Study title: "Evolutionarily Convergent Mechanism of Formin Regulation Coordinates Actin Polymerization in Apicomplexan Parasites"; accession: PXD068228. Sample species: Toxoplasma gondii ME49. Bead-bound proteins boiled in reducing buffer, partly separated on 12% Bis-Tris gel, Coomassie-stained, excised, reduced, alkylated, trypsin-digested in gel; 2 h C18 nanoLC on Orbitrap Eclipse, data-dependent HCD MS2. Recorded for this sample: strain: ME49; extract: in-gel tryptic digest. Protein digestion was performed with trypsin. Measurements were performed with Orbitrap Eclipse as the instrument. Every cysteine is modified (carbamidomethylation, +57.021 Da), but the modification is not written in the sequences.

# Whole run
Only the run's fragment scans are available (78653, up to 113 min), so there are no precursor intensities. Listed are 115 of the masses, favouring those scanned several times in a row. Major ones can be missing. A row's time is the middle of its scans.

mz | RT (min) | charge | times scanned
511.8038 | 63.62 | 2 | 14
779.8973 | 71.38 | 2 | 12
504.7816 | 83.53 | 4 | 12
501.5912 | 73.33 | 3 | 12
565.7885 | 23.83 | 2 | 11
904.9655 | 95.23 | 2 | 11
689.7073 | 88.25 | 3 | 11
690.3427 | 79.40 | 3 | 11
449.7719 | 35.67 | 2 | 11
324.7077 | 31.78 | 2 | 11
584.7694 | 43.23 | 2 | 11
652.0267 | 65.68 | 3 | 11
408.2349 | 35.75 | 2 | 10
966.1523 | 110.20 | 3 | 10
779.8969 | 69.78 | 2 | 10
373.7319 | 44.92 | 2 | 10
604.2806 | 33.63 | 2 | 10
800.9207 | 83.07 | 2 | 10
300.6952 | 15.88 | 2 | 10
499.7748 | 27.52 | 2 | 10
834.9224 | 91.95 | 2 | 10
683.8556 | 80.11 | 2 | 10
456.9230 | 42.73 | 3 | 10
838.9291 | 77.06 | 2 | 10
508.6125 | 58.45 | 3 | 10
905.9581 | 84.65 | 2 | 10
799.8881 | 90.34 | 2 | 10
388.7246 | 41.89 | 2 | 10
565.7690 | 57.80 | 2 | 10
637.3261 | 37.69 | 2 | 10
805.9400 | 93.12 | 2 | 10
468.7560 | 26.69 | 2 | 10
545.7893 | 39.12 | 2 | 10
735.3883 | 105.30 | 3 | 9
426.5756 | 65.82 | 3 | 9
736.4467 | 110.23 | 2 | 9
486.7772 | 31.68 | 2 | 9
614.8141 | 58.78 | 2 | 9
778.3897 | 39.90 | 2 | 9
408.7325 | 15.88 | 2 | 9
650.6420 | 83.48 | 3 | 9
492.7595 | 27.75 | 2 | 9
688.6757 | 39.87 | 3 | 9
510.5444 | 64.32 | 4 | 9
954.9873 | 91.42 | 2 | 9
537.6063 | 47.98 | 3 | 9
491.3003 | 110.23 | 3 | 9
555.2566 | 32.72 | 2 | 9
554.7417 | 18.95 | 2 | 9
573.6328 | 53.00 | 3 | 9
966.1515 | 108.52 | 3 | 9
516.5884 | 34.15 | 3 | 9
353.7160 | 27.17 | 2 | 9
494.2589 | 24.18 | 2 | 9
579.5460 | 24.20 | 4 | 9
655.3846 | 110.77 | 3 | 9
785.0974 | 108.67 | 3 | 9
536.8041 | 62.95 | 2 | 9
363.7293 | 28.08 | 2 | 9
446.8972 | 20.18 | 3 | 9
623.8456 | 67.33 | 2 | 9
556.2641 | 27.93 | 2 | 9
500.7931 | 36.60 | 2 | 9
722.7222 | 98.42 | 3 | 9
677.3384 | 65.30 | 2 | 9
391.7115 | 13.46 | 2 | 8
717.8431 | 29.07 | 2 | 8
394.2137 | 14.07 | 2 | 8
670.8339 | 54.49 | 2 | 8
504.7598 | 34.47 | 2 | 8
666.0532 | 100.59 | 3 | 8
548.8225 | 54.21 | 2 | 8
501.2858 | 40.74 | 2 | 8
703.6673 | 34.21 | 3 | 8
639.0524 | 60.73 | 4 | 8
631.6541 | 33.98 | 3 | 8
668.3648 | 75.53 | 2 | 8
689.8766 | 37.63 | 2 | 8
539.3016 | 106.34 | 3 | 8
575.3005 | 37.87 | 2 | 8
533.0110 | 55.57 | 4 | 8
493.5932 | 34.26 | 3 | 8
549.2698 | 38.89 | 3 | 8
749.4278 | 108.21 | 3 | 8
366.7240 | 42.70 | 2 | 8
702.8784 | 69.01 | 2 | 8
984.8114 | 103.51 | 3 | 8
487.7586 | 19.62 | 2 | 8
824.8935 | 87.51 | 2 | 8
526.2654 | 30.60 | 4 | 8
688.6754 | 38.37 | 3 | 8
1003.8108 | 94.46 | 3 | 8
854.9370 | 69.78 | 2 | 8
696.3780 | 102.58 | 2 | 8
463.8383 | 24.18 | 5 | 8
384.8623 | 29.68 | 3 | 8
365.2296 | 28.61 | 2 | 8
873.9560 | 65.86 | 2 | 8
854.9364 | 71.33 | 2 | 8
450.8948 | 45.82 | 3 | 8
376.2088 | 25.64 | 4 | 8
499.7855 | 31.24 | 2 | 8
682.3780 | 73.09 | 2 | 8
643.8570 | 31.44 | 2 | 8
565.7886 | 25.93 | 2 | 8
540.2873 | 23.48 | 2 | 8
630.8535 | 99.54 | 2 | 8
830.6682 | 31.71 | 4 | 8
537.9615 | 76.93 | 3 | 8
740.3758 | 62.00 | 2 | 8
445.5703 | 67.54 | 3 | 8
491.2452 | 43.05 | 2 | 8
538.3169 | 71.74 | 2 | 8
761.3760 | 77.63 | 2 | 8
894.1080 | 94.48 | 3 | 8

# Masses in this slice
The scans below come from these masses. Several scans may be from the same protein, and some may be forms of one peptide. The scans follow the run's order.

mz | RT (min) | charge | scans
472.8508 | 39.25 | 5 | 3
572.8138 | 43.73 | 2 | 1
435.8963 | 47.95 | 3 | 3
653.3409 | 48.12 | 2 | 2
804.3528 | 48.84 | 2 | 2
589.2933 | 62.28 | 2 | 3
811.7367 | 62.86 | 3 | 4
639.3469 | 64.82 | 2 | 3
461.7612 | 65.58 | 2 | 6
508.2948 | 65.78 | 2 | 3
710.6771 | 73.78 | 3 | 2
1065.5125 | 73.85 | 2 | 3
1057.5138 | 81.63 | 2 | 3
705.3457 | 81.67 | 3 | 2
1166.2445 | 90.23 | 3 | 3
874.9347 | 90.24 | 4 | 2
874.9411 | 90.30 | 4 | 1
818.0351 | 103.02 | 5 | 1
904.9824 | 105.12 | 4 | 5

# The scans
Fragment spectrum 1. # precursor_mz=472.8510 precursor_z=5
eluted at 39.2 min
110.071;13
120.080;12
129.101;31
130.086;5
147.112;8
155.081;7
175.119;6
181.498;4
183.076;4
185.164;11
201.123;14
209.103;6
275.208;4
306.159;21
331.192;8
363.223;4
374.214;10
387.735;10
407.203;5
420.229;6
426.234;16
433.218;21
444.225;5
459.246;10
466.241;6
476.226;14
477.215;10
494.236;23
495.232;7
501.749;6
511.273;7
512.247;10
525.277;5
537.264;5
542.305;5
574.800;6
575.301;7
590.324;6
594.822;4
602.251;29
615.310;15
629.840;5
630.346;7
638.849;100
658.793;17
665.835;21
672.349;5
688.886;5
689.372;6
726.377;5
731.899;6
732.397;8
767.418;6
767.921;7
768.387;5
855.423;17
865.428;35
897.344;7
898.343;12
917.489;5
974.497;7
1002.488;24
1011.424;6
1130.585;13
Annotated peaks:
m/z 865.43: y7
m/z 1002.49: y8
m/z 665.84: y12(2+)
m/z 433.22: y7(2+)
m/z 615.31: y11(2+)
m/z 110.07: imm H
m/z 120.08: imm F
m/z 374.21: y3
m/z 459.25: b7(2+)
m/z 511.27: y4
m/z 974.50: y17(2+)
m/z 501.75: y8(2+)
m/z 175.12: y1
m/z 689.37: b5
m/z 542.31: b4
m/z 917.49: b7
m/z 444.23: y12(3+)
m/z 672.35: b5-NH3
m/z 525.28: b4-NH3
m/z 537.26: y9(2+)
m/z 594.82: b10(2+)
Proposed peptide: KRQEFLDLTGVAHPEQHAQR (99%)

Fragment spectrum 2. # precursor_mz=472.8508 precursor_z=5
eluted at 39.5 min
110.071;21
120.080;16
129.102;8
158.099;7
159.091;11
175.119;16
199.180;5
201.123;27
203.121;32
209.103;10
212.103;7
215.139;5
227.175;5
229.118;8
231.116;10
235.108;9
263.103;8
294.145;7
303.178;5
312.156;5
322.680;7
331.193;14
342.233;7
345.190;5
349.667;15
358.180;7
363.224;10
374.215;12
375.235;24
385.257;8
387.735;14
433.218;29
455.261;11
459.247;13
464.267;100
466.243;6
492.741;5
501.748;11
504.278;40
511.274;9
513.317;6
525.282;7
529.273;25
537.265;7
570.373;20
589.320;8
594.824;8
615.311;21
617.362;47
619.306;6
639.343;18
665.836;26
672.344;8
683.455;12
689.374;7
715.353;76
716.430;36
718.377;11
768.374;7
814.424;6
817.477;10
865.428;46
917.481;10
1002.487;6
Same precursor as scan 1 and at about the same time. Recurring here: that scan's y4, y7, y7(2+), y8, y8(2+), y9(2+), y11(2+) and y12(2+).
Annotated peaks:
m/z 865.43: y7
m/z 433.22: y7(2+)
m/z 665.84: y12(2+)
m/z 615.31: y11(2+)
m/z 110.07: imm H
m/z 175.12: y1
m/z 120.08: imm F
m/z 459.25: b7(2+)
m/z 374.22: y3
m/z 501.75: y8(2+)
m/z 917.48: b7
m/z 511.27: y4
m/z 594.82: b10(2+)
m/z 672.34: b5-NH3
m/z 768.37: y6
m/z 689.37: b5
m/z 537.27: y9(2+)
m/z 525.28: b4-NH3
m/z 1002.49: y8
m/z 492.74: y8-H2O(2+)
m/z 303.18: y2
m/z 345.19: b5(2+)
Proposed peptide: KRQEFLDLTGVAHPEQHAQR (99%)

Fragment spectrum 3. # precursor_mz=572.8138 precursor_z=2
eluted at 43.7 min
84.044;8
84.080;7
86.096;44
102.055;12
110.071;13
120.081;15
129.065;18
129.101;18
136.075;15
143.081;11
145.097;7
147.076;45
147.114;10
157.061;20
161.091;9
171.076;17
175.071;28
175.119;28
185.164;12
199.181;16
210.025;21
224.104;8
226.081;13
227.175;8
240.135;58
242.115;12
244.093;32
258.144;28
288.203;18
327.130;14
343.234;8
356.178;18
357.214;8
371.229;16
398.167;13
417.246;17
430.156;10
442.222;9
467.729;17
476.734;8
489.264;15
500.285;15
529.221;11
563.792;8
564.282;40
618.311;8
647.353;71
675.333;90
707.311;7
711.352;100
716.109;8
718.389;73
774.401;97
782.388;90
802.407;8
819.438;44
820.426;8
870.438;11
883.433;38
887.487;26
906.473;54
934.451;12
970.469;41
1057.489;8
Annotated peaks:
m/z 774.40: y7
m/z 675.33: y6
m/z 240.14: b3-H2O
m/z 86.10: imm L/I
m/z 258.14: b3
m/z 887.49: y8
m/z 129.10: y1-H2O
m/z 371.23: b4
m/z 489.26: y4
m/z 102.06: imm E
m/z 430.16: internal GEDQ
m/z 147.11: y1
m/z 84.04: imm E-H2O
m/z 618.31: y5
m/z 357.21: y3-NH3
m/z 343.23: a4
m/z 84.08: imm K-NH3
Proposed peptide: GSLLVGEDQVK (99%)
Probable second peptide in the scan: SSSATYMELR (2+), giving b2 175.07, y1 175.12, y2 288.20, y3 417.25, y5 711.35, y7 883.43, y8 970.47

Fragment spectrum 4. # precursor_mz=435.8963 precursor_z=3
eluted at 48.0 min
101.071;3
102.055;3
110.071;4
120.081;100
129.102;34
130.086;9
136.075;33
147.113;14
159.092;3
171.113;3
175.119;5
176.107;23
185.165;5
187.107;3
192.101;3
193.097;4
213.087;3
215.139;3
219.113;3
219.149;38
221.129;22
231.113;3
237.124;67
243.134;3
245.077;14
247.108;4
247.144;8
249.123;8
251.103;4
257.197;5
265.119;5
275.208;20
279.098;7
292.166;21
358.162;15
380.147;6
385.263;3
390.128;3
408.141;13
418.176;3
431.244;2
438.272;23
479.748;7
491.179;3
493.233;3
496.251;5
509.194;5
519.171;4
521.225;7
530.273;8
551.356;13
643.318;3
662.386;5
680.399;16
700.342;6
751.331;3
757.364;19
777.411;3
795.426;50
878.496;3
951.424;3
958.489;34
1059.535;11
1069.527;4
Annotated peaks:
m/z 120.08: imm F
m/z 237.12: internal TY-CO
m/z 795.43: y6
m/z 219.15: a2
m/z 129.10: y1-H2O
m/z 958.49: y7
m/z 136.08: imm Y
m/z 438.27: y3
m/z 221.13: internal FT-CO
m/z 292.17: internal YK
m/z 275.21: y2
m/z 680.40: y5
m/z 358.16: internal DEI
m/z 147.11: y1
m/z 245.08: internal DE
m/z 551.36: y4
m/z 408.14: internal YDE
m/z 1059.54: y8
m/z 130.09: y1-NH3
m/z 249.12: internal FT
m/z 530.27: y8(2+)
m/z 247.14: b2
m/z 279.10: internal YD
m/z 479.75: y7(2+)
m/z 521.23: internal YDEI
m/z 380.15: internal TYD
m/z 662.39: y5-H2O
m/z 265.12: internal TY
m/z 257.20: y2-H2O
m/z 247.11: internal TY-H2O
m/z 251.10: internal YD-CO
m/z 777.41: y6-H2O
m/z 231.11: internal FT-H2O
m/z 390.13: internal YDE-H2O
m/z 215.14: internal EI-CO
m/z 102.06: imm E
m/z 243.13: internal EI
Proposed peptide: VFTYDEIYKK (99%)

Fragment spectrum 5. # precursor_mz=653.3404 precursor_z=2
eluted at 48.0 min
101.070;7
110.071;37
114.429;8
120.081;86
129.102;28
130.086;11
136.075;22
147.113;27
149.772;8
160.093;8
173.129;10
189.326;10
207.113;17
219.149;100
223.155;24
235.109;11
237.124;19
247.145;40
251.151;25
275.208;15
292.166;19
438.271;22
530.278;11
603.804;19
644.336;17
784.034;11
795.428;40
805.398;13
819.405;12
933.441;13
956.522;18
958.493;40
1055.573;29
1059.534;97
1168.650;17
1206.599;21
The same neutral mass as scan 4, at another charge and at about the same time. Recurring here: that scan's b2, y1, y2, y3, y6, y7, y8 and y8(2+).
Annotated peaks:
m/z 219.15: a2
m/z 1059.53: y8
m/z 120.08: imm F
m/z 795.43: y6
m/z 958.49: y7
m/z 247.15: b2
m/z 129.10: y1-H2O
m/z 147.11: y1
m/z 438.27: y3
m/z 136.08: imm Y
m/z 1206.60: y9
m/z 292.17: internal YK
m/z 603.80: y9(2+)
m/z 644.34: precursor-H2O(2+)
m/z 275.21: y2
m/z 130.09: y1-NH3
m/z 530.28: y8(2+)
Proposed peptide: VFTYDEIYKK (99%)

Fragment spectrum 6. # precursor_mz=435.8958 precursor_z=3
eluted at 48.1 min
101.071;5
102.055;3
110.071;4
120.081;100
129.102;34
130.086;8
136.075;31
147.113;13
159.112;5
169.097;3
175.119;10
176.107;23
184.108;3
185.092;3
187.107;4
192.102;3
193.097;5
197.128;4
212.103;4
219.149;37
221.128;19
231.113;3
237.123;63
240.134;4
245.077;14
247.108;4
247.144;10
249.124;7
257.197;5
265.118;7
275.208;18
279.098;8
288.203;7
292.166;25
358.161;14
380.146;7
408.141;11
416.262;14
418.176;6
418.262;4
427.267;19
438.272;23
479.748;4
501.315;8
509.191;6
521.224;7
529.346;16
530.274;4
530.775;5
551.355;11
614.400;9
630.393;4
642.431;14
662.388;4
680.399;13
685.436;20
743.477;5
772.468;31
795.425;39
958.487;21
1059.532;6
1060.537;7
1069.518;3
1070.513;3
The same neutral mass as scan 5, at another charge and at about the same time. Shared peaks include scan 5's b2, y1, y2, y3, y6, y7, y8 and y8(2+).
Annotated peaks:
m/z 120.08: imm F
m/z 237.12: internal TY-CO
m/z 795.43: y6
m/z 219.15: a2
m/z 129.10: y1-H2O
m/z 136.08: imm Y
m/z 292.17: internal YK
m/z 438.27: y3
m/z 958.49: y7
m/z 221.13: internal FT-CO
m/z 275.21: y2
m/z 358.16: internal DEI
m/z 245.08: internal DE
m/z 147.11: y1
m/z 680.40: y5
m/z 551.36: y4
m/z 408.14: internal YDE
m/z 247.14: b2
m/z 130.09: y1-NH3
m/z 279.10: internal YD
m/z 380.15: internal TYD
m/z 1060.54: y8 M+1
m/z 249.12: internal FT
m/z 521.22: internal YDEI
m/z 265.12: internal TY
m/z 1059.53: y8
m/z 509.19: internal TYDE
m/z 530.78: y8(2+) M+1
m/z 257.20: y2-H2O
m/z 479.75: y7(2+)
m/z 247.11: internal TY-H2O
m/z 662.39: y5-H2O
m/z 530.27: y8(2+)
m/z 231.11: internal FT-H2O
m/z 102.06: imm E
Proposed peptide: VFTYDEIYKK (99%)

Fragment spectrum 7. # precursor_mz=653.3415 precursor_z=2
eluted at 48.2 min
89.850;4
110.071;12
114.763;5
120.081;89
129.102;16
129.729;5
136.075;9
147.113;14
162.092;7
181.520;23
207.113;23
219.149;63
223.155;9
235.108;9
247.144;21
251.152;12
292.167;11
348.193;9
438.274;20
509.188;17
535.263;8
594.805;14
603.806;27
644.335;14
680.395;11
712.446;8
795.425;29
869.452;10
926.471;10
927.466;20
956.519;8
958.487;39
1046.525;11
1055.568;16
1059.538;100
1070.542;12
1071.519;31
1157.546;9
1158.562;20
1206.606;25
The same neutral mass as scan 4, at another charge and at about the same time. Shared peaks include scan 4's b2, y1, y3, y5, y6, y7 and y8.
Annotated peaks:
m/z 1059.54: y8
m/z 120.08: imm F
m/z 219.15: a2
m/z 958.49: y7
m/z 795.43: y6
m/z 603.81: y9(2+)
m/z 1206.61: y9
m/z 247.14: b2
m/z 438.27: y3
m/z 509.19: internal TYDE
m/z 129.10: y1-H2O
m/z 147.11: y1
m/z 644.34: precursor-H2O(2+)
m/z 594.81: y9-H2O(2+)
m/z 680.40: y5
m/z 292.17: internal YK
m/z 348.19: b3
m/z 136.08: imm Y
Proposed peptide: VFTYDEIYKK (99%)

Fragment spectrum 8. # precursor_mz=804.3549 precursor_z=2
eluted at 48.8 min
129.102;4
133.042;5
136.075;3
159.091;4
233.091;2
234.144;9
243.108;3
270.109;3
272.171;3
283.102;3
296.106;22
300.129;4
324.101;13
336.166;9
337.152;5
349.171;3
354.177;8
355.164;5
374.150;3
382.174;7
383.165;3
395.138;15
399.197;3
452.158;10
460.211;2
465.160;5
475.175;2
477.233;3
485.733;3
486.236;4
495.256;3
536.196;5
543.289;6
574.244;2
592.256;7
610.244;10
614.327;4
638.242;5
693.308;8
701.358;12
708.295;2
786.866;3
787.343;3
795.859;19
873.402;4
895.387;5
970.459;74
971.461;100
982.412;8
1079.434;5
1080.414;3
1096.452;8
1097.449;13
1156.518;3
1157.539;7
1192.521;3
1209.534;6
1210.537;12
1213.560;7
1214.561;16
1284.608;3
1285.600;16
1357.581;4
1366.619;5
Annotated peaks:
m/z 970.46: y10
m/z 296.11: a2
m/z 395.14: b3
m/z 324.10: b2
m/z 701.36: y7
m/z 452.16: b4
m/z 610.24: a5
m/z 1213.56: y12
m/z 543.29: y5
m/z 133.04: a1
m/z 638.24: b5
m/z 159.09: imm W
m/z 873.40: y9
m/z 614.33: y6
m/z 1284.61: y13
m/z 485.73: y10(2+)
m/z 272.17: y2
m/z 270.11: internal PGD
m/z 136.08: imm Y
Proposed peptide: CYAGWPGDSAPSSPR (90%)

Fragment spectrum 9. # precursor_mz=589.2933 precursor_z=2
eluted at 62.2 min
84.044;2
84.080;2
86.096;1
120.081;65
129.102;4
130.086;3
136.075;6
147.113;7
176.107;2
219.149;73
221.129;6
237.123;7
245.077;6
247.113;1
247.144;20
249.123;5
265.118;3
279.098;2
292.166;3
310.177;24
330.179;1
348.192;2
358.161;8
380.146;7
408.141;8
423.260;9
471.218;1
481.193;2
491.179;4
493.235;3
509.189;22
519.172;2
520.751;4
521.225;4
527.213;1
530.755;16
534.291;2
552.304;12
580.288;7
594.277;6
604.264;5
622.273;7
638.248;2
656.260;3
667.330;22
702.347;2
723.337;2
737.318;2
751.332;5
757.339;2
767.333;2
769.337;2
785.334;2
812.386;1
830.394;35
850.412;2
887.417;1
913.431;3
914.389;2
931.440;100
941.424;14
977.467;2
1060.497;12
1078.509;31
Compared with scan 6, this peptide measures about 128.09 Da lighter. Shared peaks include that scan's b2 and y1. Shifted by that mass: that scan's y3 to 310.18 (y2 here), y4 to 423.26 (y3 here), y5 to 552.30 (y4 here), y6 to 667.33 (y5 here), y7 to 830.39 (y6 here).
Annotated peaks:
m/z 931.44: y7
m/z 219.15: a2
m/z 120.08: imm F
m/z 830.39: y6
m/z 1078.51: y8
m/z 310.18: y2
m/z 509.19: internal TYDE
m/z 667.33: y5
m/z 247.14: b2
m/z 530.76: y8-H2O(2+)
m/z 552.30: y4
m/z 1060.50: y8-H2O
m/z 423.26: y3
m/z 408.14: internal YDE
m/z 358.16: internal DEI
m/z 237.12: internal TY-CO
m/z 147.11: y1
m/z 380.15: internal TYD
m/z 580.29: precursor-H2O(2+)
m/z 245.08: internal DE
m/z 221.13: internal FT-CO
m/z 136.08: imm Y
m/z 249.12: internal FT
m/z 521.23: internal YDEI
m/z 129.10: y1-H2O
m/z 130.09: y1-NH3
m/z 913.43: y7-H2O
m/z 265.12: internal TY
m/z 292.17: y2-H2O
m/z 279.10: internal YD
m/z 348.19: b3
m/z 534.29: y4-H2O
m/z 737.32: b6-H2O
m/z 84.08: imm K-NH3
m/z 84.04: imm E-H2O
m/z 527.21: internal FTYD
m/z 330.18: b3-H2O
m/z 86.10: imm L/I
m/z 812.39: y6-H2O
Proposed peptide: VFTYDEIYK (99%)

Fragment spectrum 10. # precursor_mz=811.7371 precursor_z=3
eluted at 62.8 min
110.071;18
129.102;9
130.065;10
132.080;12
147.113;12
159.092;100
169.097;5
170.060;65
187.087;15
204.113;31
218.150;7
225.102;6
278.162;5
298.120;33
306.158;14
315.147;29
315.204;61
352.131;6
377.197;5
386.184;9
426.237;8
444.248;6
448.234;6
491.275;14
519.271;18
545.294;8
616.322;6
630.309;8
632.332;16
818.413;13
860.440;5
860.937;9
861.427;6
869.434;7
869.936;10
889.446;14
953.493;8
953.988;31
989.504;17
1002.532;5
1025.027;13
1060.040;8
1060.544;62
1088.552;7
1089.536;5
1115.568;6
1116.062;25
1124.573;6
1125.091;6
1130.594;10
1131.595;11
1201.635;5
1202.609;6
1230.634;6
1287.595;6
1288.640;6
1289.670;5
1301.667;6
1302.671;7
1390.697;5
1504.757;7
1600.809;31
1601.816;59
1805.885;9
Annotated peaks:
m/z 159.09: imm W
m/z 315.20: y3
m/z 1601.82: y16 M+1
m/z 298.12: b2-NH3
m/z 1600.81: y16
m/z 315.15: b2
m/z 110.07: imm H
m/z 632.33: y6
m/z 889.45: y8
m/z 306.16: internal PAH
m/z 818.41: y7
m/z 147.11: y1
m/z 1131.60: y11 M+1
m/z 1130.59: y11
m/z 869.94: y17(2+) M+1
m/z 860.94: y17-NH3(2+)
m/z 129.10: y1-H2O
m/z 386.18: b3
m/z 545.29: y5
m/z 953.49: y19(2+)
m/z 1060.04: y22(2+)
m/z 426.24: y4-H2O
m/z 218.15: y2
m/z 869.43: y17(2+)
m/z 1288.64: y13
m/z 444.25: y4
m/z 1115.57: y23-NH3(2+)
m/z 1002.53: y9
m/z 860.44: y17-H2O(2+)
m/z 169.10: internal AP
m/z 1201.64: y12
m/z 377.20: internal APAH
Proposed peptide: WQAAAPAHPNTSAGALAWSTEPAK (99%)

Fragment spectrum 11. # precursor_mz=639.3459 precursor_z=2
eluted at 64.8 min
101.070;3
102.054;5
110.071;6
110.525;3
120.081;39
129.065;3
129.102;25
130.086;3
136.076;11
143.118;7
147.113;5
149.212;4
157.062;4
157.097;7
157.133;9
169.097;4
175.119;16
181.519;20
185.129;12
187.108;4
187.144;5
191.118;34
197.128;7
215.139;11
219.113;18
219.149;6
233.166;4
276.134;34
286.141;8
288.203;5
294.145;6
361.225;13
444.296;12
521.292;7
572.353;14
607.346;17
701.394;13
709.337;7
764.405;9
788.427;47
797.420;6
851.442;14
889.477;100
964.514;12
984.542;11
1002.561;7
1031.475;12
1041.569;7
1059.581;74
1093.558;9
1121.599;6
Annotated peaks:
m/z 889.48: y8
m/z 1059.58: y10
m/z 788.43: y7
m/z 120.08: imm F
m/z 276.13: b3
m/z 191.12: a2
m/z 129.10: internal GV-CO
m/z 219.11: b2
m/z 175.12: y1
m/z 572.35: y5
m/z 701.39: y6
m/z 444.30: y4
m/z 984.54: y9-H2O
m/z 215.14: internal LT
m/z 197.13: internal LT-H2O
m/z 521.29: y10-H2O(2+)
m/z 1041.57: y10-H2O
m/z 1002.56: y9
m/z 157.10: internal GV
m/z 102.05: imm E
m/z 187.14: internal LT-CO
m/z 288.20: y2
m/z 101.07: imm Q
Proposed peptide: AFGLTSEQGVLR (99%)

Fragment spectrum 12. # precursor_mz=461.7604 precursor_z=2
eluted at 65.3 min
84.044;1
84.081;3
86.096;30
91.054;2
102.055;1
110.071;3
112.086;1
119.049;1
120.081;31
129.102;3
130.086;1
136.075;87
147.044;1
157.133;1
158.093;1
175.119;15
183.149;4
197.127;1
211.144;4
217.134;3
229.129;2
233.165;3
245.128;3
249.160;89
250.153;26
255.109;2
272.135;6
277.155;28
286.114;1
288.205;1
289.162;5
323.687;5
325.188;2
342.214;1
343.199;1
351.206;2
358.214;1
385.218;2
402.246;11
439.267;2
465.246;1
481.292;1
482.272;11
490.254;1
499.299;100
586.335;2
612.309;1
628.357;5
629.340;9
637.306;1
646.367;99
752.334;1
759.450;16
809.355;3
Annotated peaks:
m/z 499.30: y4
m/z 646.37: y5
m/z 249.16: a2
m/z 136.08: imm Y
m/z 120.08: imm F
m/z 86.10: imm L/I
m/z 277.16: b2
m/z 250.15: y4(2+)
m/z 759.45: y6
m/z 175.12: y1
m/z 482.27: y4-NH3
m/z 402.25: y3
m/z 629.34: y5-NH3
m/z 272.14: y2-NH3
m/z 323.69: y5(2+)
m/z 289.16: y2
m/z 211.14: internal PL
m/z 183.15: internal PL-CO
m/z 245.13: internal FP
m/z 217.13: internal FP-CO
m/z 325.19: internal PLN
m/z 385.22: y3-NH3
m/z 481.29: y4-H2O
m/z 158.09: y1-NH3
m/z 358.21: internal LFP
m/z 112.09: imm R-NH3
Proposed peptide: YLFPLNR (99%)

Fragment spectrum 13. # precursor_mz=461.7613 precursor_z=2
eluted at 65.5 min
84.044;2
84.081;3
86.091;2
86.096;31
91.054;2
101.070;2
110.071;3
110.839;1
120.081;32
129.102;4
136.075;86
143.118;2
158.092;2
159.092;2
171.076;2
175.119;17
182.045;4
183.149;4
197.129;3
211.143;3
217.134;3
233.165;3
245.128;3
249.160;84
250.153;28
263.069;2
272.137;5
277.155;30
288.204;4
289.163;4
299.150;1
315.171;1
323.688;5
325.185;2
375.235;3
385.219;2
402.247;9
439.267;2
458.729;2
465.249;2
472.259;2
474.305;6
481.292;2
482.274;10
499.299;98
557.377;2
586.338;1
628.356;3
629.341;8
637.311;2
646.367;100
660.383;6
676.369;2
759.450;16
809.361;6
The same precursor as scan 12 and at about the same time. The peaks in common include that scan's y1, y2, y3, y4, y4(2+), y5, y5(2+) and y6.
Annotated peaks:
m/z 646.37: y5
m/z 499.30: y4
m/z 136.08: imm Y
m/z 249.16: a2
m/z 120.08: imm F
m/z 86.10: imm L/I
m/z 277.16: b2
m/z 250.15: y4(2+)
m/z 175.12: y1
m/z 759.45: y6
m/z 482.27: y4-NH3
m/z 402.25: y3
m/z 629.34: y5-NH3
m/z 323.69: y5(2+)
m/z 272.14: y2-NH3
m/z 289.16: y2
m/z 183.15: internal PL-CO
m/z 245.13: internal FP
m/z 211.14: internal PL
m/z 217.13: internal FP-CO
m/z 325.19: internal PLN
m/z 385.22: y3-NH3
m/z 158.09: y1-NH3
m/z 472.26: internal FPLN
m/z 481.29: y4-H2O
m/z 315.17: y5-NH3(2+)
Proposed peptide: YLFPLNR (99%)

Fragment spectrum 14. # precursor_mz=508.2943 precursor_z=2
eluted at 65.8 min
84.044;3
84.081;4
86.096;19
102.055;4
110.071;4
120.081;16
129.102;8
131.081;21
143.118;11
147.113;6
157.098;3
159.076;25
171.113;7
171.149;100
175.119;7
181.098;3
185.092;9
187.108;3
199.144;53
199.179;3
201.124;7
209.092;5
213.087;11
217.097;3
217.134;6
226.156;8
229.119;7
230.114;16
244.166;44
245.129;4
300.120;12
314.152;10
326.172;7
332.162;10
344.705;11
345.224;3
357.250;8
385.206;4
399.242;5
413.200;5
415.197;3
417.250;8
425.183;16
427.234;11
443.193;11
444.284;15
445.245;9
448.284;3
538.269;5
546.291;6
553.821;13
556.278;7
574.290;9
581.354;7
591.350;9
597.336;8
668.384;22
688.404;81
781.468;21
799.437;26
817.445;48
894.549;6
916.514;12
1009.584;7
Annotated peaks:
m/z 171.15: a2
m/z 688.40: y6
m/z 199.14: b2
m/z 817.45: y7
m/z 244.17: y2
m/z 799.44: y7-H2O
m/z 86.10: imm L/I
m/z 120.08: imm F
m/z 444.28: y4
m/z 916.51: y8
m/z 344.71: y6(2+)
m/z 332.16: internal PFS
m/z 314.15: internal PFS-H2O
m/z 591.35: y5
m/z 445.25: internal PFSL
m/z 226.16: y2-H2O
m/z 357.25: y3
m/z 129.10: y1-H2O
m/z 229.12: internal VE
m/z 201.12: internal SL
m/z 326.17: internal VEP
m/z 147.11: y1
m/z 217.13: internal PF-CO
m/z 245.13: internal PF
m/z 102.06: imm E
m/z 84.08: imm K-NH3
m/z 84.04: imm E-H2O
Proposed peptide: VVEPFSLPK (99%)
Probable second peptide in the scan: SAAVSPDILSHVAVR (3+), giving b2 159.08, y1 175.12, b3 230.11, y3 345.22, y5 581.35, y6 668.38, y7 781.47, y8 894.55, y9 1009.58

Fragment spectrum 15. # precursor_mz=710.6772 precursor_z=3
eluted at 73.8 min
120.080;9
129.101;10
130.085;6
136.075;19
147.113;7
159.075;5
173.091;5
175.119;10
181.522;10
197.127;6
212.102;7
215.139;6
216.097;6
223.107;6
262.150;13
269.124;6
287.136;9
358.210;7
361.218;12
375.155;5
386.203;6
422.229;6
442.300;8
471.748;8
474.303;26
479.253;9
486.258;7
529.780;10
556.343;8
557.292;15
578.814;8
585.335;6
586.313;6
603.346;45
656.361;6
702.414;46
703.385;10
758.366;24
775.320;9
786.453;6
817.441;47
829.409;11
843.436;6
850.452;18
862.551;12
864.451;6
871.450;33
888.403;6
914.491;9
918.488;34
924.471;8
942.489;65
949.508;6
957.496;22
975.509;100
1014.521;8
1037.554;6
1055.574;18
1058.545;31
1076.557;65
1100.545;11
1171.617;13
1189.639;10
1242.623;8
Annotated peaks:
m/z 136.08: imm Y
m/z 850.45: y7
m/z 1100.55: y9
m/z 703.39: y6
m/z 129.10: y1-H2O
m/z 120.08: imm F
m/z 775.32: b7
m/z 442.30: y4
m/z 556.34: y5
m/z 1242.62: y11
m/z 147.11: y1
m/z 130.09: y1-NH3
m/z 786.45: y7-CH4SO
m/z 888.40: b8
Proposed peptide: STSQQNEIAASYFM[+15.9949]NPVVK (90%)
Probable second peptide in the scan: ATNVKDEIALTGTDVELVSR (3+), giving b2 173.09, y1 175.12, y2 262.15, b3 287.14, y3 361.22, b4 386.20, y4 474.30, y5 603.35, y6 702.41, b7 758.37, y7 817.44, b8 871.45, y8 918.49, b9 942.49, y9 975.51, b10 1055.57, y10 1076.56, y11 1189.64

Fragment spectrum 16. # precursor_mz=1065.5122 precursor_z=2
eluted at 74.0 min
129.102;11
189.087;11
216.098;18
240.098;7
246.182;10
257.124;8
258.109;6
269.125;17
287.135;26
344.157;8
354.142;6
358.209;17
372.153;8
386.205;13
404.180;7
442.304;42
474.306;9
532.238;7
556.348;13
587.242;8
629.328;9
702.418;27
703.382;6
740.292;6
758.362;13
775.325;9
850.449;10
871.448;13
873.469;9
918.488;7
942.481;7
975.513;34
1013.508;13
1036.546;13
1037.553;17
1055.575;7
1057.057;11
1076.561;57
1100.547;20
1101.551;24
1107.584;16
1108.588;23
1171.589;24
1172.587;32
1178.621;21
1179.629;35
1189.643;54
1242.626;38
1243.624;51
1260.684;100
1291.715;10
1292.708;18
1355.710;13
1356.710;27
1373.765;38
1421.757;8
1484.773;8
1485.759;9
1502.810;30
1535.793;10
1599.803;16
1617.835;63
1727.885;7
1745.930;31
The same neutral mass as scan 15, in a different charge state and at about the same time. Recurring here: that scan's b7, y4, y5, y6, y7, y9 and y11.
Annotated peaks:
m/z 1243.62: y11 M+1
m/z 442.30: y4
m/z 1242.63: y11
m/z 1172.59: y10 M+1
m/z 1101.55: y9 M+1
m/z 1171.59: y10
m/z 1178.62: y11-CH4SO
m/z 1100.55: y9
m/z 1107.58: y10-CH4SO
m/z 556.35: y5
m/z 1355.71: y12
m/z 1013.51: y8
m/z 1036.55: y9-CH4SO
m/z 189.09: b2
m/z 129.10: y1-H2O
m/z 246.18: y2
m/z 1291.72: y12-CH4SO
m/z 850.45: y7
m/z 775.33: b7
m/z 532.24: b5
m/z 404.18: b4
m/z 703.38: y6
m/z 258.11: b3-H2O
Proposed peptide: STSQQNEIAASYFM[+15.9949]NPVVK (99%)
Probable second peptide in the scan: ATNVKDEIALTGTDVELVSR (2+), giving b3 287.14, b4 386.21, y4 474.31, b6 629.33, y6 702.42, y8 918.49, y9 975.51, b10 1055.58, y10 1076.56, y11 1189.64, y12 1260.68, y13 1373.77, y14 1502.81, y15 1617.84, y16 1745.93

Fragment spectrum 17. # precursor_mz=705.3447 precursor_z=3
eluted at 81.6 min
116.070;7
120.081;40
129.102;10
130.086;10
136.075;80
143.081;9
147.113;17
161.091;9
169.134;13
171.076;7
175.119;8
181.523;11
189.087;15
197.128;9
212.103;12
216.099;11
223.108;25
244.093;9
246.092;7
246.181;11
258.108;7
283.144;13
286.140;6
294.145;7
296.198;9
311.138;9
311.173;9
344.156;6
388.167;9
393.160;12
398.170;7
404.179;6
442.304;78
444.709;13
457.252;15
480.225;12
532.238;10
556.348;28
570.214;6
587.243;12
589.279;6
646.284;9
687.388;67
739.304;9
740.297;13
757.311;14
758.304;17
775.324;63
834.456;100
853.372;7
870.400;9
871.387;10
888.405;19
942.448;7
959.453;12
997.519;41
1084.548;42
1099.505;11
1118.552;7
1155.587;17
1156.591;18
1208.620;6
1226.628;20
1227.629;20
Compared with scan 15, the neutral mass is about 16.00 Da lighter. The peaks in common include scan 15's b7, b8, y1, y4 and y5. Shifted by that mass: that scan's y6 to 687.39, y7 to 834.46, y9 to 1084.55, y11 to 1226.63.
Annotated peaks:
m/z 834.46: y7
m/z 136.08: imm Y
m/z 442.30: y4
m/z 687.39: y6
m/z 775.32: b7
m/z 1084.55: y9
m/z 997.52: y8
m/z 120.08: imm F
m/z 556.35: y5
m/z 1227.63: y11 M+1
m/z 1226.63: y11
m/z 888.41: b8
m/z 1156.59: y10 M+1
m/z 758.30: b7-NH3
m/z 147.11: y1
m/z 1155.59: y10
m/z 189.09: b2
m/z 757.31: b7-H2O
m/z 283.14: internal YF-CO
m/z 169.13: internal PV-CO
m/z 959.45: b9
m/z 393.16: internal FMN
m/z 212.10: internal NP
m/z 216.10: internal SQ
m/z 246.18: y2
m/z 1099.51: b11-H2O
m/z 130.09: y1-NH3
m/z 532.24: b5
m/z 871.39: b8-NH3
m/z 129.10: y1-H2O
m/z 143.08: internal AA
m/z 161.09: a2
m/z 311.17: internal NPV
m/z 870.40: b8-H2O
m/z 197.13: internal PV
m/z 244.09: internal NE
m/z 311.14: internal YF
m/z 296.20: internal PVV
m/z 646.28: b6
m/z 398.17: internal SYF
m/z 246.09: internal MN
m/z 258.11: b3-H2O
m/z 171.08: b2-H2O
m/z 404.18: b4
m/z 1208.62: y11-H2O
m/z 344.16: internal SQQ
Proposed peptide: STSQQNEIAASYFMNPVVK (99%)

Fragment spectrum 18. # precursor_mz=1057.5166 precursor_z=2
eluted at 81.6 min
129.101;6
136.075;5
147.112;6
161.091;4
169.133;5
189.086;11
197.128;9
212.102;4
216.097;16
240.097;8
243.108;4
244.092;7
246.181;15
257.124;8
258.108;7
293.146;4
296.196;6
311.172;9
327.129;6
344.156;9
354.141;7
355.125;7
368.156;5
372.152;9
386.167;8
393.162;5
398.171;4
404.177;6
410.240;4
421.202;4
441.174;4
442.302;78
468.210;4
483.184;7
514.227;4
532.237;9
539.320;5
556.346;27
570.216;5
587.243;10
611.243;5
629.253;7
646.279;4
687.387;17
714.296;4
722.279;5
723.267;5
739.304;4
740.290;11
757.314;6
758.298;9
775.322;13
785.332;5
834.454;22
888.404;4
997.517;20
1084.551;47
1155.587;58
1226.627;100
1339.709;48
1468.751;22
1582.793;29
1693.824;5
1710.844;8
The same neutral mass as scan 17, at another charge and at about the same time. Recurring here: that scan's y4, y5, y6, y7, y8, y9, y10 and y11.
Annotated peaks:
m/z 1226.63: y11
m/z 442.30: y4
m/z 1155.59: y10
m/z 1339.71: y12
m/z 1084.55: y9
m/z 1582.79: y14
m/z 556.35: y5
m/z 1468.75: y13
m/z 834.45: y7
m/z 997.52: y8
m/z 687.39: y6
m/z 216.10: internal SQ
m/z 246.18: y2
m/z 775.32: b7
m/z 189.09: b2
m/z 372.15: internal QNE
m/z 311.17: internal NPV
m/z 197.13: internal PV
m/z 344.16: internal SQQ
m/z 758.30: b7-NH3
m/z 532.24: b5
m/z 386.17: b4-H2O
m/z 257.12: internal QQ
m/z 1710.84: y15
m/z 629.25: b6-NH3
m/z 258.11: b3-H2O
m/z 354.14: internal QNE-H2O
m/z 244.09: internal NE
m/z 296.20: internal PVV
m/z 404.18: b4
m/z 129.10: y1-H2O
m/z 147.11: y1
m/z 757.31: b7-H2O
m/z 1693.82: y15-NH3
m/z 169.13: internal PV-CO
m/z 539.32: y5-NH3
m/z 393.16: internal FMN
m/z 136.08: imm Y
m/z 646.28: b6
m/z 243.11: internal QN
m/z 398.17: internal SYF
m/z 161.09: a2
m/z 514.23: b5-H2O
m/z 410.24: internal NPVV
m/z 888.40: b8
m/z 212.10: internal NP
Proposed peptide: STSQQNEIAASYFMNPVVK (99%)

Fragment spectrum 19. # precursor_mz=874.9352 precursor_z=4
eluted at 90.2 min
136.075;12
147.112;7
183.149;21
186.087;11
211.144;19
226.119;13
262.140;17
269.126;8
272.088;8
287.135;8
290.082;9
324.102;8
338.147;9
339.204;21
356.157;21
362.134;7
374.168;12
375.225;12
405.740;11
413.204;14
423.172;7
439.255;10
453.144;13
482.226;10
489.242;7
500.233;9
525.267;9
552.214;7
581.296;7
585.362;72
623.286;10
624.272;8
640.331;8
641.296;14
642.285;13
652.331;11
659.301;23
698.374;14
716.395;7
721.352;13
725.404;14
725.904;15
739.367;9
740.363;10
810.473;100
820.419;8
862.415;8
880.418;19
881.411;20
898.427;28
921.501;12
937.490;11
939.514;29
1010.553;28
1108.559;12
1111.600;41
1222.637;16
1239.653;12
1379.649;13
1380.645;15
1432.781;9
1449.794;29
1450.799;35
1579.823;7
Annotated peaks:
m/z 810.47: y7
m/z 585.36: y5
m/z 1111.60: y10
m/z 1450.80: y13 M+1
m/z 939.51: y8
m/z 1449.79: y13
m/z 1010.55: y9
m/z 898.43: b10
m/z 659.30: b7
m/z 356.16: b4-H2O
m/z 183.15: internal PI-CO
m/z 339.20: internal PLQ
m/z 880.42: b10-H2O
m/z 211.14: internal PI
m/z 262.14: y2
m/z 1222.64: y11-NH3
m/z 725.90: y13(2+) M+1
m/z 1380.65: b15-H2O M+1
m/z 725.40: y13(2+)
m/z 641.30: b7-H2O
m/z 413.20: internal PISD
m/z 226.12: internal PQ
m/z 1379.65: b15-H2O
m/z 453.14: internal YCE
m/z 374.17: b4
m/z 1239.65: y11
m/z 375.23: y3
m/z 1108.56: b12
m/z 921.50: y8-H2O
m/z 136.08: imm Y
m/z 186.09: b2
m/z 405.74: y7(2+)
m/z 439.26: internal PLLD
m/z 1432.78: y13-NH3
m/z 500.23: internal PISDS
m/z 290.08: internal CE
m/z 525.27: internal PSTPAA
m/z 324.10: internal YC
m/z 640.33: internal PLQTAE
m/z 287.14: b3
m/z 269.13: b3-H2O
m/z 716.40: y13-H2O(2+)
m/z 552.21: internal VYCE
m/z 423.17: internal VYC
m/z 147.11: y1
Proposed peptide: ANTSPSTPAAPISDSVVYCEPLQTAEPQPLLDK (99%)

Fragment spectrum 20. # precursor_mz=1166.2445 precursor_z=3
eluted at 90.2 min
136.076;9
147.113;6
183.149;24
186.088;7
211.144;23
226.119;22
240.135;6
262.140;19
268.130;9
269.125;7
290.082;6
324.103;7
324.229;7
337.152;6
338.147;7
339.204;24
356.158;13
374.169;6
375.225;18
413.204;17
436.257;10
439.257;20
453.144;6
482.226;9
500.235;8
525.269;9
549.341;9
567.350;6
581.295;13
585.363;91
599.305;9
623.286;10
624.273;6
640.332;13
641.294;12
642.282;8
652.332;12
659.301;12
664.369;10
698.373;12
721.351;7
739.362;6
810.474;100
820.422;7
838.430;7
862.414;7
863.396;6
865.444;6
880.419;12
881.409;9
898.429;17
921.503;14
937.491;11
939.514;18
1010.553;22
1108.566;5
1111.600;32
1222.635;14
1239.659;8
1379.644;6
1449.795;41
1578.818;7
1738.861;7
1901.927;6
Same neutral mass as scan 19, at another charge and at about the same time. Shared peaks include scan 19's y3, y5, y7, y8, y9, y10, y11 and y13.
Annotated peaks:
m/z 810.47: y7
m/z 585.36: y5
m/z 1449.80: y13
m/z 1111.60: y10
m/z 339.20: internal PLQ
m/z 183.15: internal PI-CO
m/z 211.14: internal PI
m/z 1010.55: y9
m/z 226.12: internal PQ
m/z 439.26: internal PLLD
m/z 262.14: y2
m/z 375.23: y3
m/z 939.51: y8
m/z 898.43: b10
m/z 413.20: internal PISD
m/z 1222.64: y11-NH3
m/z 921.50: y8-H2O
m/z 356.16: b4-H2O
m/z 640.33: internal PLQTAE
m/z 641.29: b7-H2O
m/z 880.42: b10-H2O
m/z 659.30: b7
m/z 436.26: internal PQPL
m/z 664.37: internal PQPLLD
m/z 881.41: b10-NH3
m/z 599.31: internal PISDSV
m/z 136.08: imm Y
m/z 549.34: internal PQPLL
m/z 525.27: internal PSTPAA
m/z 1239.66: y11
m/z 500.24: internal PISDS
m/z 1738.86: y15
m/z 324.23: internal PLL
m/z 324.10: internal YC
m/z 269.13: b3-H2O
m/z 186.09: b2
m/z 240.14: internal PAA
m/z 290.08: internal CE
m/z 1379.64: b15-H2O
m/z 147.11: y1
m/z 1901.93: y16
m/z 567.35: y5-H2O
m/z 374.17: b4
m/z 453.14: internal YCE
m/z 1108.57: b12
Proposed peptide: ANTSPSTPAAPISDSVVYCEPLQTAEPQPLLDK (99%)

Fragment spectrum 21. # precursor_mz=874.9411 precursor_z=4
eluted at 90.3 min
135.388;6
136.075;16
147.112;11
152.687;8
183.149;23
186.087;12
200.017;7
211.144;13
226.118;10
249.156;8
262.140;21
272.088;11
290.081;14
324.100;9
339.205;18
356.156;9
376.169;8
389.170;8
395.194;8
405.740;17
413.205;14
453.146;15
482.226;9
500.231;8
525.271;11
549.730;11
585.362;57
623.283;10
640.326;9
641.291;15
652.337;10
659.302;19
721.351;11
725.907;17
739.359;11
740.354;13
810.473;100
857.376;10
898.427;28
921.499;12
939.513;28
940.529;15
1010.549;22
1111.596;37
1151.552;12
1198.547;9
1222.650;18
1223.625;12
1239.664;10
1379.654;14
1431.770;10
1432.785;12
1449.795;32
Same precursor as scan 19 and at about the same time. Recurring here: scan 19's y5, y7, y7(2+), y8, y9, y10, y11 and y13.
Annotated peaks:
m/z 810.47: y7
m/z 585.36: y5
m/z 1111.60: y10
m/z 1449.80: y13
m/z 898.43: b10
m/z 939.51: y8
m/z 183.15: internal PI-CO
m/z 1010.55: y9
m/z 262.14: y2
m/z 659.30: b7
m/z 339.21: internal PLQ
m/z 405.74: y7(2+)
m/z 136.08: imm Y
m/z 641.29: b7-H2O
m/z 453.15: internal YCE
m/z 290.08: internal CE
m/z 1379.65: b15-H2O
m/z 413.21: internal PISD
m/z 211.14: internal PI
m/z 186.09: b2
m/z 1151.55: y20(2+)
m/z 921.50: y8-H2O
m/z 1432.79: y13-NH3
m/z 147.11: y1
m/z 226.12: internal PQ
m/z 1431.77: y13-H2O
m/z 1239.66: y11
m/z 640.33: internal PLQTAE
m/z 324.10: internal YC
m/z 356.16: b4-H2O
m/z 500.23: internal PISDS
Proposed peptide: ANTSPSTPAAPISDSVVYCEPLQTAEPQPLLDK (90%)

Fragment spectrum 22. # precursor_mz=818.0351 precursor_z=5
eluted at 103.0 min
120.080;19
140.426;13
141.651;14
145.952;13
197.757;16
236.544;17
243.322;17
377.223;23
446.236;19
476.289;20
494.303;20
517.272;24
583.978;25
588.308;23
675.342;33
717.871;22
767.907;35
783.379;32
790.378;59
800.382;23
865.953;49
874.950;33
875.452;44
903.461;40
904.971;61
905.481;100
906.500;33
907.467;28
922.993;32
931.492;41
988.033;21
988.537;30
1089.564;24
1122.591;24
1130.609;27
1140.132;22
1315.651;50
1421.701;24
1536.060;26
Annotated peaks:
m/z 904.97: y18(2+)
m/z 1315.65: y13
m/z 865.95: b15-H2O(2+)
m/z 875.45: b15(2+) M+1
m/z 931.49: b16(2+)
m/z 903.46: y9
m/z 874.95: b15(2+)
m/z 675.34: y7
m/z 988.54: b17(2+) M+1
m/z 1130.61: b20-H2O(2+)
m/z 517.27: y5
m/z 1089.56: y11
m/z 588.31: y6
m/z 717.87: b12(2+)
m/z 988.03: b17(2+)
m/z 446.24: y4
Proposed peptide: DTPRKHELEINTVQSILTTTPPLSVPESVIDSAASSPR (90%)

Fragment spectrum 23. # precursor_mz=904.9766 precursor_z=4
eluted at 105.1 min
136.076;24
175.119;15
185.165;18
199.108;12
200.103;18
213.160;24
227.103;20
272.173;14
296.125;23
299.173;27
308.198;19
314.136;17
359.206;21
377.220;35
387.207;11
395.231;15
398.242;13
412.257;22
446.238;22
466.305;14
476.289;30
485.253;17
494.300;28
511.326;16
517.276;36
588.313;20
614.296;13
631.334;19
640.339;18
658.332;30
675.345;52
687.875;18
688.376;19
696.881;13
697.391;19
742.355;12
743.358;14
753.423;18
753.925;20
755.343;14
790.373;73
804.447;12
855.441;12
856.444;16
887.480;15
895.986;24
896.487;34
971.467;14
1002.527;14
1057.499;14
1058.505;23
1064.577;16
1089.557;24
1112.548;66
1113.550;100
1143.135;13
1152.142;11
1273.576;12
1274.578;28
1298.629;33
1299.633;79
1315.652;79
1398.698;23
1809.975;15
Against scan 22, the neutral mass is about 469.26 Da lighter. The peaks in common include that scan's y4, y5, y6, y7, y11 and y13.
Annotated peaks:
m/z 1315.65: y13
m/z 790.37: y8
m/z 675.35: y7
m/z 517.28: y5
m/z 896.49: b16-NH3(2+)
m/z 1298.63: y13-NH3
m/z 658.33: y13(2+)
m/z 494.30: internal PPLSV
m/z 213.16: internal VI
m/z 895.99: b16-H2O(2+)
m/z 1089.56: y11
m/z 296.13: internal PES-H2O
m/z 446.24: y4
m/z 359.21: y3
m/z 227.10: internal PE
m/z 753.93: b13(2+) M+1
m/z 588.31: y6
m/z 688.38: b12-H2O(2+) M+1
m/z 308.20: internal PPL
m/z 631.33: b11-H2O(2+)
m/z 687.88: b12-H2O(2+)
m/z 185.17: internal VI-CO
m/z 753.42: b13(2+)
m/z 640.34: b11(2+)
m/z 314.14: internal PES
m/z 1064.58: b9
m/z 856.44: y17(2+)
m/z 175.12: y1
m/z 395.23: internal PPLS
m/z 1002.53: y10
m/z 272.17: y2
m/z 696.88: b12(2+)
m/z 1143.14: b21-NH3(2+)
m/z 199.11: internal TP
Proposed peptide: KHELEINTVQSILTTTPPLSVPESVIDSAASSPR (90%)
Probable second peptide in the scan: LLCLTGDTDYADVSESDLQEYFR (3+), giving b3 387.21, y3 485.25, y4 614.30, y5 742.36, y6 855.44, y8 1057.50, y10 1273.58

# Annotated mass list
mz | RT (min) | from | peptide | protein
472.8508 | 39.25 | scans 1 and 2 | KRQEFLDLTGVAHPEQHAQR | Uncharacterized protein (S8G8Y2)
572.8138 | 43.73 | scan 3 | GSLLVGEDQVK | AP2VIIB3
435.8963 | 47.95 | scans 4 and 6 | VFTYDEIYKK | Uncharacterized protein (S8G8Y2)
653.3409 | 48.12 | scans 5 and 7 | VFTYDEIYKK | Uncharacterized protein (S8G8Y2)
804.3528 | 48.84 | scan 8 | CYAGWPGDSAPSSPR | Uncharacterized protein (S8G8Y2)
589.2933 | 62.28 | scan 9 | VFTYDEIYK | Uncharacterized protein (S8G8Y2)
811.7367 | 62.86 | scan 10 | WQAAAPAHPNTSAGALAWSTEPAK | Uncharacterized protein (S8G8Y2)
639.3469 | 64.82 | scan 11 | AFGLTSEQGVLR | AP2VIIB3
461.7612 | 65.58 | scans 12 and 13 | YLFPLNR | Uncharacterized protein (S8G8Y2)
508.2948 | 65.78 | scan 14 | VVEPFSLPK | Uncharacterized protein (S8G8Y2)
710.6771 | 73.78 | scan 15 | STSQQNEIAASYFM[+15.9949]NPVVK | Uncharacterized protein (S8G8Y2)
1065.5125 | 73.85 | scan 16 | STSQQNEIAASYFM[+15.9949]NPVVK | Uncharacterized protein (S8G8Y2)
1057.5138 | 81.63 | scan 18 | STSQQNEIAASYFMNPVVK | Uncharacterized protein (S8G8Y2)
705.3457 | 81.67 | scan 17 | STSQQNEIAASYFMNPVVK | Uncharacterized protein (S8G8Y2)
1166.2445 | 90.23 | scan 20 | ANTSPSTPAAPISDSVVYCEPLQTAEPQPLLDK | Uncharacterized protein (S8G8Y2)
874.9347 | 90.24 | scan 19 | ANTSPSTPAAPISDSVVYCEPLQTAEPQPLLDK | Uncharacterized protein (S8G8Y2)
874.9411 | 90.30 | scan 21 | ANTSPSTPAAPISDSVVYCEPLQTAEPQPLLDK | Uncharacterized protein (S8G8Y2)
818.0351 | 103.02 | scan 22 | DTPRKHELEINTVQSILTTTPPLSVPESVIDSAASSPR | Uncharacterized protein (S8G8Y2)
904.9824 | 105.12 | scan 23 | KHELEINTVQSILTTTPPLSVPESVIDSAASSPR | Uncharacterized protein (S8G8Y2)

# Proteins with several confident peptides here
- Scans 1, 2, 4, 5, 6, 7, 8, 9, 10, 12, 13, 14, 15, 16, 17, 18, 19, 20, 21, 22 and 23: 11 peptides of Uncharacterized protein (TGME49_217510, S8G8Y2). These scans cover residues 22-40, 44-59, 67-119, 123-146, 158-190 and 194-222 of its 380 residues.
- Scans 3 and 11: 2 peptides of AP2 domain transcription factor AP2VIIb-3 (AP2VIIB3, S8GBD9). These scans cover residues 1367-1377 and 1465-1476 of its 2287 residues.